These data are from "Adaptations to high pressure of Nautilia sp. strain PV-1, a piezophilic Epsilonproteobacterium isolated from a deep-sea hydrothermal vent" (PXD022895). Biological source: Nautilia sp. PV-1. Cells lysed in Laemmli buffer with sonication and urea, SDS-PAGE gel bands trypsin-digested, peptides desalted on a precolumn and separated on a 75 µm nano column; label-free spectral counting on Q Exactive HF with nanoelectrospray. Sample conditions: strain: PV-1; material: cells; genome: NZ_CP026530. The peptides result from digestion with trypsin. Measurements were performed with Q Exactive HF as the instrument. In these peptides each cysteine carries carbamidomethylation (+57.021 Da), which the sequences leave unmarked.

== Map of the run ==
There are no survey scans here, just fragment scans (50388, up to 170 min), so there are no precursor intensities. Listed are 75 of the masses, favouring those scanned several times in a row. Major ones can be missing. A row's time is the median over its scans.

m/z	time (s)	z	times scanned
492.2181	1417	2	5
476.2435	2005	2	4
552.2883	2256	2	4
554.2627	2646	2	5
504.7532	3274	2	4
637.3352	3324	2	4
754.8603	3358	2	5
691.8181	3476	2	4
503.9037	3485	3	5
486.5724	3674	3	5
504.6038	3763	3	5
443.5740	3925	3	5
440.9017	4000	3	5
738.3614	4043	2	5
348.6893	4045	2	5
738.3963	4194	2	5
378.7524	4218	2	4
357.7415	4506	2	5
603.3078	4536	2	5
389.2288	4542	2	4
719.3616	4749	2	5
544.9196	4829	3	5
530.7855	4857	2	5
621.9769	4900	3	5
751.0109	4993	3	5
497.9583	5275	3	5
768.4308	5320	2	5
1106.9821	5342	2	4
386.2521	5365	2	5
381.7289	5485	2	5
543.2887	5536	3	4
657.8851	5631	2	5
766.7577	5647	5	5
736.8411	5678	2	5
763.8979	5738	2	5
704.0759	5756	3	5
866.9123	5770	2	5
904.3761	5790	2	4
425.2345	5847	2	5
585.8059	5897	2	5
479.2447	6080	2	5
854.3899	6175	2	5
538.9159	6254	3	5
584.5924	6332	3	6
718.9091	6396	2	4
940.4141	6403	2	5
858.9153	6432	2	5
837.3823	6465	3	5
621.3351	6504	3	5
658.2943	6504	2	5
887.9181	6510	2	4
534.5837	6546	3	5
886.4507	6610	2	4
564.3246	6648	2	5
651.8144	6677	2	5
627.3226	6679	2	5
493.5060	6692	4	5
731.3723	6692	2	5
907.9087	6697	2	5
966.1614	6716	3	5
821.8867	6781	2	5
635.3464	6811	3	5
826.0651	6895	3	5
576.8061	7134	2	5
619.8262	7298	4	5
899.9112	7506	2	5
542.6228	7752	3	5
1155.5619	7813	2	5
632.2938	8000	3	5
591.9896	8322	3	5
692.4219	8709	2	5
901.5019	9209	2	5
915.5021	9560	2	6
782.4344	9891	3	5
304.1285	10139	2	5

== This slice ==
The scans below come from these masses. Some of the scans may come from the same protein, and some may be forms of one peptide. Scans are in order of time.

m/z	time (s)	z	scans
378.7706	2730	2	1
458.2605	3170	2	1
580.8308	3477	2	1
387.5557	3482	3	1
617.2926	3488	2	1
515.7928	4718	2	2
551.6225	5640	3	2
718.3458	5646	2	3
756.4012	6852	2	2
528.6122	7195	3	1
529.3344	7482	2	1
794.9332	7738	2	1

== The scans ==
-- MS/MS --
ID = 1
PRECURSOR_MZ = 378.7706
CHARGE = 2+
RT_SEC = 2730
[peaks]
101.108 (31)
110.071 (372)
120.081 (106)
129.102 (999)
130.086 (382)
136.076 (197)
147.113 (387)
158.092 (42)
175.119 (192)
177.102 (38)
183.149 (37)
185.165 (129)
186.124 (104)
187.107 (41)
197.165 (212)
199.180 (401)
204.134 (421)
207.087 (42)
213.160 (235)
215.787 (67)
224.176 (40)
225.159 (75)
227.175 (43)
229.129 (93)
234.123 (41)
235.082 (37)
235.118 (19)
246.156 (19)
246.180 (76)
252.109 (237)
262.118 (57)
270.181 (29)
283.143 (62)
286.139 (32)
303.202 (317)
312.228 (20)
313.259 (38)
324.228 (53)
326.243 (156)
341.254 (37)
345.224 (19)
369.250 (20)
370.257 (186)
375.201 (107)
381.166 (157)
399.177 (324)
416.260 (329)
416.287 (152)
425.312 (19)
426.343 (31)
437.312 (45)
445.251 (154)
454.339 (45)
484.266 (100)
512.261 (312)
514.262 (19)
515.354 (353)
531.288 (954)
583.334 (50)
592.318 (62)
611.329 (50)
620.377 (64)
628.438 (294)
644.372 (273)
Peaks accounted for:
y1 +K	147.113
y2 +G	204.134
y3 +V	303.202
y4 +L	416.287
y5 +V	515.354
y6 +I	628.438
b3 +KIV	341.254
b4 +L	454.339
y1-H2O	129.102
y1-NH3	130.086
y2-H2O	186.124
y2-NH3	187.107
b2-H2O	224.176
b2-NH3	225.159
b3-NH3	324.228
b4-NH3	437.312
a1	101.108
a3	313.259
a4	426.343
parent-NH3++	370.257
internal LVG	270.181
internal VLV	312.228
internal IVL	326.243
internal VLVG	369.250
internal IVLV	425.312
Suggested sequence: KIVLVGK (99%)
Likely interfering peptide: IIDAVAR [z=2] - y1 175.119, b2 227.175, y2 246.156, y3 345.224, y4 416.260, y5 531.288, y6 644.372

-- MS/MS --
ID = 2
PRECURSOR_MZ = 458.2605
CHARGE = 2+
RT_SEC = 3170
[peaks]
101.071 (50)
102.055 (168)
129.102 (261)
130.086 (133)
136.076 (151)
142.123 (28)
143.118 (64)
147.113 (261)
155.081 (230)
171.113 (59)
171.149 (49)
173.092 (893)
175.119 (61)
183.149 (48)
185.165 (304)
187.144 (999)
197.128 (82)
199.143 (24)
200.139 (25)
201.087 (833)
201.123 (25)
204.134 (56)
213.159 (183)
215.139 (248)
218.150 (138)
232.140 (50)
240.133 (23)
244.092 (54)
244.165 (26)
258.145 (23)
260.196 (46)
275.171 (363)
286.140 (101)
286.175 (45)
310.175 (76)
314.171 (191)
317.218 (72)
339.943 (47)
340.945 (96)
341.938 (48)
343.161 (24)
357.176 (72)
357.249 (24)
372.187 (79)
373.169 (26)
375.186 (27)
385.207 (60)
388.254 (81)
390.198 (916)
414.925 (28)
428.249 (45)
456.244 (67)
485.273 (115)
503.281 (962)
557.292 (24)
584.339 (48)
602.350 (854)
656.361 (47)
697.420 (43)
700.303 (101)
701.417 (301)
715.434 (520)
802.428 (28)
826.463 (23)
Peaks accounted for:
y1 +K	147.113
y2 +A	218.150
y3 +G	275.171
y4 +D	390.198
y5 +I	503.281
y6 +V	602.350
y7 +I	715.434
b2 +AE	201.087
b3 +I	314.171
y1-H2O	129.102
y1-NH3	130.086
y2-H2O	200.139
y2-NH3	201.123
y3-NH3	258.145
y4-H2O	372.187
y4-NH3	373.169
y5-H2O	485.273
y6-H2O	584.339
y7-H2O	697.420
y8-H2O	826.463
a2	173.092
a3	286.175
internal IV-CO	185.165
internal IV	213.159
internal DGA	244.092
internal IDG	286.140
internal IDGA	357.176
internal VIDG	385.207
E immonium	102.055
Suggested sequence: AEIVIDGAK (99%)

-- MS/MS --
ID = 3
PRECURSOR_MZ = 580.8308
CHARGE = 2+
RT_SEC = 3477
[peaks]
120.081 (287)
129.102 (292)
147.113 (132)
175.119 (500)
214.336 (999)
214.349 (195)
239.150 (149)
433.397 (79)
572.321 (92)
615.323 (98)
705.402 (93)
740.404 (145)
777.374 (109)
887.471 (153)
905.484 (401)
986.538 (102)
Peaks accounted for:
y1 +R	175.119
y6	705.402
y8 +AE	905.484
b7	740.404
b8 +F	887.471
b9 +V	986.538
b2-NH3	239.150
parent-NH3++	572.321
F immonium	120.081
Suggested sequence: VRAEAVNFVR (99%)

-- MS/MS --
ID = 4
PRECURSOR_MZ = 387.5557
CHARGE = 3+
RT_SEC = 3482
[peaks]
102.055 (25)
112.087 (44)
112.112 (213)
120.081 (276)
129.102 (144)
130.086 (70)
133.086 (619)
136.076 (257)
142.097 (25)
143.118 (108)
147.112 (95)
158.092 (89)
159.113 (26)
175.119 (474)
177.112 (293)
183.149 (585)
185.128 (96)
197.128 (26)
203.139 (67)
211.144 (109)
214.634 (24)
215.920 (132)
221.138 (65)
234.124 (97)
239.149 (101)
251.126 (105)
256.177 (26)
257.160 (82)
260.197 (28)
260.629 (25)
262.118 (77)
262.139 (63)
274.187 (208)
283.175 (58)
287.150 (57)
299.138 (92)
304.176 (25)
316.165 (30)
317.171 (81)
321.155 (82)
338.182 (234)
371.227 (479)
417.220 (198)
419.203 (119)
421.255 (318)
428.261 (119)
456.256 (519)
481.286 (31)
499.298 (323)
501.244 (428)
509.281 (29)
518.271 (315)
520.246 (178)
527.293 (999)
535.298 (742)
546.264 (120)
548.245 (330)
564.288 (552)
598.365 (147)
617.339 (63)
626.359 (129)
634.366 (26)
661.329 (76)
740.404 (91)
Peaks accounted for:
y1 +R	175.119
y2 +V	274.187
y3 +F	421.255
y4 +N	535.298
y5 +V	634.366
b2 +VR	256.177
b4 +AE	456.256
b5 +A	527.293
b6 +V	626.359
b7 +N	740.404
y1-NH3	158.092
y2-NH3	257.160
y4-NH3	518.271
y5-NH3	617.339
b2-NH3	239.149
b2-NH3++	120.081
b5-H2O	509.281
a4	428.261
a5	499.298
a6	598.365
E immonium	102.055
R-NH3 immonium	112.087
Suggested sequence: VRAEAVNFVR (99%)

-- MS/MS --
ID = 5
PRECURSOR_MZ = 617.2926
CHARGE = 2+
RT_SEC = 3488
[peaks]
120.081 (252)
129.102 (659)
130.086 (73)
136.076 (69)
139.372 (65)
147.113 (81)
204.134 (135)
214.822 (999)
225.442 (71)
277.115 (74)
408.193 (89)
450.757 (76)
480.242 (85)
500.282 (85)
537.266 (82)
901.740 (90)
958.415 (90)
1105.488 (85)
Peaks accounted for:
y1 +K	147.113
y2 +G	204.134
y4 +FE	480.242
y5 +G	537.266
y8 +EEY	958.415
y9 +F	1105.488
y1-H2O	129.102
y1-NH3	130.086
F immonium	120.081
Y immonium	136.076
Suggested sequence: KFEEYGFEGK (99%)

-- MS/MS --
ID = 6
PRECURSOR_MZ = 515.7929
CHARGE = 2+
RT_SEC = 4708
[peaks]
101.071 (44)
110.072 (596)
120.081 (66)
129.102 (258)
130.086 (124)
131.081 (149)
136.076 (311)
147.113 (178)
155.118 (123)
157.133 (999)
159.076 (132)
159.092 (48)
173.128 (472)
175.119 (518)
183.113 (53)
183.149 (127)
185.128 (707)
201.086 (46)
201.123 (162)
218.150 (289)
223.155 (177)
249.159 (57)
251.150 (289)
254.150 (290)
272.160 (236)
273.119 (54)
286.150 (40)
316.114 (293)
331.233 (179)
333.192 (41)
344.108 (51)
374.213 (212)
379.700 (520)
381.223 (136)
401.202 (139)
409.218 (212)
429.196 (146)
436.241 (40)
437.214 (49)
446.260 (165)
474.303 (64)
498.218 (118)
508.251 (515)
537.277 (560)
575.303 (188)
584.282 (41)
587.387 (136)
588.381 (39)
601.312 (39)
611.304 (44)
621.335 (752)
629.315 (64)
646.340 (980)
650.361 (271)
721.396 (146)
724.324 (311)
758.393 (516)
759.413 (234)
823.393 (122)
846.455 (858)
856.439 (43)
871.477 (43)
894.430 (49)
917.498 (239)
Peaks accounted for: nothing assigned
Suggested sequence: no confident match

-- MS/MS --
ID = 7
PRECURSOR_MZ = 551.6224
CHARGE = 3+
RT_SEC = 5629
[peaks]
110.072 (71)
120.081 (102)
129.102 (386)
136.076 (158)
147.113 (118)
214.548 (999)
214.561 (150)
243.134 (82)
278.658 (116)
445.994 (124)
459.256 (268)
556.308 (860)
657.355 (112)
Peaks accounted for:
y1 +K	147.113
y4 +PNT	459.256
y5 +P	556.308
y5++	278.658
y6 +T	657.355
y1-H2O	129.102
internal EI	243.134
F immonium	120.081
Y immonium	136.076
Suggested sequence: YKFESVEITPPNTK (90%)

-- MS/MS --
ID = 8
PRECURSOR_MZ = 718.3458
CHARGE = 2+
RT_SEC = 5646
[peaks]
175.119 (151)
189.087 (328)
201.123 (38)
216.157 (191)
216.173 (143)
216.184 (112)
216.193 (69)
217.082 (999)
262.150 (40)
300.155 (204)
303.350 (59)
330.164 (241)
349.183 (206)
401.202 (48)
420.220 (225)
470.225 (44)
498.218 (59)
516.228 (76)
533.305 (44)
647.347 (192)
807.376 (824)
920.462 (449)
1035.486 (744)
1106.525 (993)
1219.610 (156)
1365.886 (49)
Peaks accounted for:
y1 +R	175.119
y2 +S	262.150
y3 +S	349.183
y4 +A	420.220
y5 +I	533.305
y6 +N	647.347
y7 +C	807.376
y8 +I	920.462
y9 +D	1035.486
y10 +A	1106.525
y11 +I	1219.610
b2 +SE	217.082
b3 +I	330.164
b4 +A	401.202
b5 +D	516.228
b5-H2O	498.218
a2	189.087
internal IAD	300.155
Suggested sequence: SEIADICNIASSR (99%)

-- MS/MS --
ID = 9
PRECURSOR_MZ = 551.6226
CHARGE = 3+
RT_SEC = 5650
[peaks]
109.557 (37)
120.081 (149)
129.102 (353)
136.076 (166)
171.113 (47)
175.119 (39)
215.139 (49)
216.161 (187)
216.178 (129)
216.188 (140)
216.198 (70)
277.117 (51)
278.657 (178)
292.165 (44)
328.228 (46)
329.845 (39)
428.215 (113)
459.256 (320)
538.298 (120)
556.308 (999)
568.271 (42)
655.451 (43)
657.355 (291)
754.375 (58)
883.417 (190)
Same precursor as scan 7 and at about the same time. Recurring here: scan 7's y4, y5, y5++ and y6.
Peaks accounted for:
y4	459.256
y5 +P	556.308
y5++	278.657
y6 +T	657.355
b2 +YK	292.165
b4 +FE	568.271
b6 +SV	754.375
b7 +E	883.417
y1-H2O	129.102
y5-H2O	538.298
internal IT	215.139
internal FE	277.117
F immonium	120.081
Y immonium	136.076
Suggested sequence: YKFESVEITPPNTK (99%)

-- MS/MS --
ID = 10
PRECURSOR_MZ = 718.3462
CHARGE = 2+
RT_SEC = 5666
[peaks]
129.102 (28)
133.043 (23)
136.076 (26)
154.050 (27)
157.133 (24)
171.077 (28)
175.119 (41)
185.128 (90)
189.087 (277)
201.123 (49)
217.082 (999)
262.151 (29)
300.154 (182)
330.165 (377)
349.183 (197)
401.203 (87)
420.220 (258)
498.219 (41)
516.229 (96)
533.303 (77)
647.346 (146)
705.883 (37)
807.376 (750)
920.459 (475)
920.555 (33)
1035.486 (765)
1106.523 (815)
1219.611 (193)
Same precursor as scan 8 and at about the same time. Shared peaks include scan 8's y4, y5, y6, y7, y8, y9, y10 and y11.
Peaks accounted for:
y1 +R	175.119
y2 +S	262.151
y3 +S	349.183
y4 +A	420.220
y5 +I	533.303
y6 +N	647.346
y7 +C	807.376
y8 +I	920.459
y9 +D	1035.486
y10 +A	1106.523
y11 +I	1219.611
b2 +SE	217.082
b3 +I	330.165
b4 +A	401.203
b5 +D	516.229
b5-H2O	498.219
a2	189.087
internal IA-CO	157.133
internal IA	185.128
internal IAD	300.154
C(cam) immonium	133.043
Suggested sequence: SEIADICNIASSR (99%)

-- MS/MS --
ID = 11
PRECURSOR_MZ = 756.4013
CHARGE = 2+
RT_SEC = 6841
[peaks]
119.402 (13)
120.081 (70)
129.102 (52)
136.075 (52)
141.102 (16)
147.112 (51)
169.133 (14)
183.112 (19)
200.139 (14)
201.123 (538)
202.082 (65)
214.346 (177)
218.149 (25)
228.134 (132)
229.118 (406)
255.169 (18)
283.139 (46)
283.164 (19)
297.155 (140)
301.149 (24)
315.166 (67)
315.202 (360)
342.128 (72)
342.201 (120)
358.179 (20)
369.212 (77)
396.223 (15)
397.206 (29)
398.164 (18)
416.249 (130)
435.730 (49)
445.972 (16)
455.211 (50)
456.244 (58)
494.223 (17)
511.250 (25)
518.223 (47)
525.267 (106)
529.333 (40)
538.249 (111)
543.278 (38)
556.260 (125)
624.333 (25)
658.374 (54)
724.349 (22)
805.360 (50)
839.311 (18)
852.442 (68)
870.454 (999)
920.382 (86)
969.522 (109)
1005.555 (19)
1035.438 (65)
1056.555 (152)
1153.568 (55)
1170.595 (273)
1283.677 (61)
Peaks accounted for:
y1 +K	147.112
y2 +A	218.149
y3 +P	315.202
y4 +T	416.249
y5 +L	529.333
y6 +E	658.374
y8 +PD	870.454
y8++	435.730
y9 +V	969.522
y10 +S	1056.555
y11 +N	1170.595
y12 +I	1283.677
b2 +DI	229.118
b3 +I	342.201
b4 +N	456.244
b5 +S	543.278
y1-H2O	129.102
y2-H2O	200.139
y8-H2O	852.442
y11-NH3	1153.568
b5-H2O	525.267
b6-H2O	624.333
a2	201.123
internal NS	202.082
internal IN	228.134
internal NSV-H2O	283.139
internal INS-H2O	297.155
internal NSV	301.149
internal INS	315.166
internal PDE	342.128
internal PDEL	455.211
internal PDELT	556.260
Suggested sequence: DIINSVPDELTPAK (99%)

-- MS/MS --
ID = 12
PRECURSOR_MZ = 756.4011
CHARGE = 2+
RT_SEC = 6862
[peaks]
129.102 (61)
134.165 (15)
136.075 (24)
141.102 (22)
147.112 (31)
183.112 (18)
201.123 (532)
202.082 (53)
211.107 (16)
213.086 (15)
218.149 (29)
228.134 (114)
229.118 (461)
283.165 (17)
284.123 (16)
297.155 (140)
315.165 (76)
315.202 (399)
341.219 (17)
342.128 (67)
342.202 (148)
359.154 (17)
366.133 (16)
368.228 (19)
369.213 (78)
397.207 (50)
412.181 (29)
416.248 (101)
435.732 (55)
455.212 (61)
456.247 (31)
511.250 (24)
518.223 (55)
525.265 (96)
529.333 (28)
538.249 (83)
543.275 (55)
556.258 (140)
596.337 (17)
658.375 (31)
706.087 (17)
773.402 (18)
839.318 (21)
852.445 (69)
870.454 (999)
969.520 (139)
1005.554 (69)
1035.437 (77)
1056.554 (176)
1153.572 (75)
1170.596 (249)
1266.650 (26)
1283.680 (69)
Same precursor as scan 11 and at about the same time. The peaks in common include scan 11's y5, y6, y8, y8++, y9, y10, y11 and y12.
Peaks accounted for:
y1 +K	147.112
y2 +A	218.149
y3 +P	315.202
y4 +T	416.248
y5 +L	529.333
y6 +E	658.375
y7 +D	773.402
y8 +P	870.454
y8++	435.732
y9 +V	969.520
y10 +S	1056.554
y11 +N	1170.596
y12 +I	1283.680
b2 +DI	229.118
b3 +I	342.202
b4 +N	456.247
b5 +S	543.275
y1-H2O	129.102
y8-H2O	852.445
y11-NH3	1153.572
y12-NH3	1266.650
b2-H2O	211.107
b5-H2O	525.265
a2	201.123
internal NS	202.082
internal PD	213.086
internal IN	228.134
internal INS-H2O	297.155
internal INS	315.165
internal IIN	341.219
internal PDE	342.128
internal PDEL	455.212
internal PDELT	556.258
Suggested sequence: DIINSVPDELTPAK (99%)

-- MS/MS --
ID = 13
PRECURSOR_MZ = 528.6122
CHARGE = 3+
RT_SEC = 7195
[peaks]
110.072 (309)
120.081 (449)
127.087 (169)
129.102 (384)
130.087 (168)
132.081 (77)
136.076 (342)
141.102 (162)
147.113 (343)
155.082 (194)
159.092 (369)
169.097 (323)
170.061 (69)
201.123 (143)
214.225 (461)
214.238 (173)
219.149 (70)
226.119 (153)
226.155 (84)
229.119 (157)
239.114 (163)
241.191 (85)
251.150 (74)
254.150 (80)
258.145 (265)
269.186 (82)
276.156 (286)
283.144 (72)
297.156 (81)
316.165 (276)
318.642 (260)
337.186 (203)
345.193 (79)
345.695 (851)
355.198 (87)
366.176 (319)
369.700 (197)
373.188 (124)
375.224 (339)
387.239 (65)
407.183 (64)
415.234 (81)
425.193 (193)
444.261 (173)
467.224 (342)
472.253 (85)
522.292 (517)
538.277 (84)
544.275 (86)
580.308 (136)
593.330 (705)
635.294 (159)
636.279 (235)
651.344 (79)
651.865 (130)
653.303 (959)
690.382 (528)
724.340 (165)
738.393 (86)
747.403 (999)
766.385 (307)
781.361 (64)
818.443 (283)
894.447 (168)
Peaks accounted for:
y1 +K	147.113
y2 +E	276.156
y3 +V	375.224
y4 +F	522.292
y5 +A	593.330
y6 +P	690.382
y6++	345.695
y7 +G	747.403
y8 +A	818.443
b3 +WTH	425.193
b4 +L	538.277
b5 +D	653.303
b6 +I	766.385
b8 +AG	894.447
y1-H2O	129.102
y1-NH3	130.087
y2-H2O	258.145
b3-H2O	407.183
b5-H2O	635.294
a6	738.393
internal GP-CO	127.087
internal PA-CO	141.102
internal GP	155.082
internal PA	169.097
internal LD-CO	201.123
internal AGP	226.119
internal LD	229.119
internal TH	239.114
internal HL	251.150
internal AGPA	297.156
internal PAF	316.165
internal HLD	366.176
internal GPAF	373.188
internal PAFV	415.234
internal THLD	467.224
internal PAFVE	544.275
H immonium	110.072
F immonium	120.081
W immonium	159.092
Suggested sequence: WTHLDIAGPAFVEK (99%)

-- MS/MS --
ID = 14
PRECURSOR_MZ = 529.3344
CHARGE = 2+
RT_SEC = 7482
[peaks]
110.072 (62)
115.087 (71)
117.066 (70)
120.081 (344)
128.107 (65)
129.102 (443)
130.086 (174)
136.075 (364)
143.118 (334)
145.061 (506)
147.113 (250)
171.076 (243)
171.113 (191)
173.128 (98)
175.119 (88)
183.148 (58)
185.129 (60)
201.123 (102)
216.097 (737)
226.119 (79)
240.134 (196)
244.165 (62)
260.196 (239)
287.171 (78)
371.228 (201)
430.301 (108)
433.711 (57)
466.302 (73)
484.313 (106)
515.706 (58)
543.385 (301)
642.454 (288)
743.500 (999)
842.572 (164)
Peaks accounted for:
y1 +K	147.113
y2 +I	260.196
y4 +GI	430.301
y5 +L	543.385
y6 +V	642.454
y7 +T	743.500
y8 +V	842.572
b2 +SG	145.061
b3 +A	216.097
y1-H2O	129.102
y1-NH3	130.086
a2	117.066
internal AV-CO	143.118
internal AV	171.113
internal VT-CO	173.128
internal VT	201.123
internal AVTV	371.228
Suggested sequence: SGAVTVLGIIK (99%)

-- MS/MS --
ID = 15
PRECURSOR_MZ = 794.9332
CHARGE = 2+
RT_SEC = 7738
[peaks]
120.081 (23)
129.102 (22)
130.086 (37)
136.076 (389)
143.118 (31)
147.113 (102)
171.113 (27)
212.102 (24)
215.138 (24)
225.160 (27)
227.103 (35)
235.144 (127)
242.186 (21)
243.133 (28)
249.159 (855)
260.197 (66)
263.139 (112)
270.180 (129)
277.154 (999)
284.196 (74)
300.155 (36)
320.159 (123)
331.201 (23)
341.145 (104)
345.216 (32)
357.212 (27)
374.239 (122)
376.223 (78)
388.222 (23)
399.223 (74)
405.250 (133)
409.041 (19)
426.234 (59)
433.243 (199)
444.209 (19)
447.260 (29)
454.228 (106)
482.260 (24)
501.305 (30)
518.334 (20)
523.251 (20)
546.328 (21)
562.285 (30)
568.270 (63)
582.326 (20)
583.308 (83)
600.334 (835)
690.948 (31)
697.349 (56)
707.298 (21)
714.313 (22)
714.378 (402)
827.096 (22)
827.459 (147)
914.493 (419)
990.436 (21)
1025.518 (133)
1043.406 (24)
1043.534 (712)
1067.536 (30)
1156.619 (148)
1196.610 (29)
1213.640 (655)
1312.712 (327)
Peaks accounted for:
y1 +K	147.113
y2 +I	260.197
y3 +N	374.239
y5 +PE	600.334
y6 +N	714.378
y7 +L	827.459
y8 +S	914.493
y9 +E	1043.534
y10 +I	1156.619
y11 +G	1213.640
y12 +V	1312.712
b2 +IY	277.154
b3 +V	376.223
b4 +G	433.243
b5 +I	546.328
y1-H2O	129.102
y1-NH3	130.086
y2-H2O	242.186
y3-NH3	357.212
y5-H2O	582.326
y5-NH3	583.308
y6-NH3	697.349
y9-H2O	1025.518
y11-NH3	1196.610
a2	249.159
a4	405.250
a5	518.334
internal GI-CO	143.118
internal GI	171.113
internal NP	212.102
internal IE-CO	215.138
internal PE	227.103
internal YV-CO	235.144
internal IE	243.133
internal YV	263.139
internal VGI	270.180
internal GIE	300.155
internal YVG	320.159
internal NPE	341.145
internal VGIE	399.223
internal ESLN	444.209
internal LNPE	454.228
Y immonium	136.076
Suggested sequence: IYVGIESLNPENIK (99%)

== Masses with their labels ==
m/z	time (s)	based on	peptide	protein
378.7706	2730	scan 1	KIVLVGK	pepA
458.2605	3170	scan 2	AEIVIDGAK	pepA
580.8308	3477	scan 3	VRAEAVNFVR	pepA
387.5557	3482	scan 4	VRAEAVNFVR	pepA
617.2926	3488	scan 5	KFEEYGFEGK	pepA
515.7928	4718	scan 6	unknown	-
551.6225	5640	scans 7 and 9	YKFESVEITPPNTK	pepA
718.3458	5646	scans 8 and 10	SEIADICNIASSR	pepA
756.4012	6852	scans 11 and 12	DIINSVPDELTPAK	pepA
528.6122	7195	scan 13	WTHLDIAGPAFVEK	pepA
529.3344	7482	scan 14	SGAVTVLGIIK	pepA
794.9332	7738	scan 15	IYVGIESLNPENIK	pepA

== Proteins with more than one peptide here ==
- Scans 1, 2, 3, 4, 5, 7, 8, 9, 10, 11, 12, 13, 14 and 15: 10 peptides of Probable cytosol aminopeptidase (pepA, B9L9L3, Nautilia profundicola). These scans cover residues 12-30, 43-56, 69-82, 133-156, 214-220, 245-255, 384-396 and 419-432 of its 456 residues.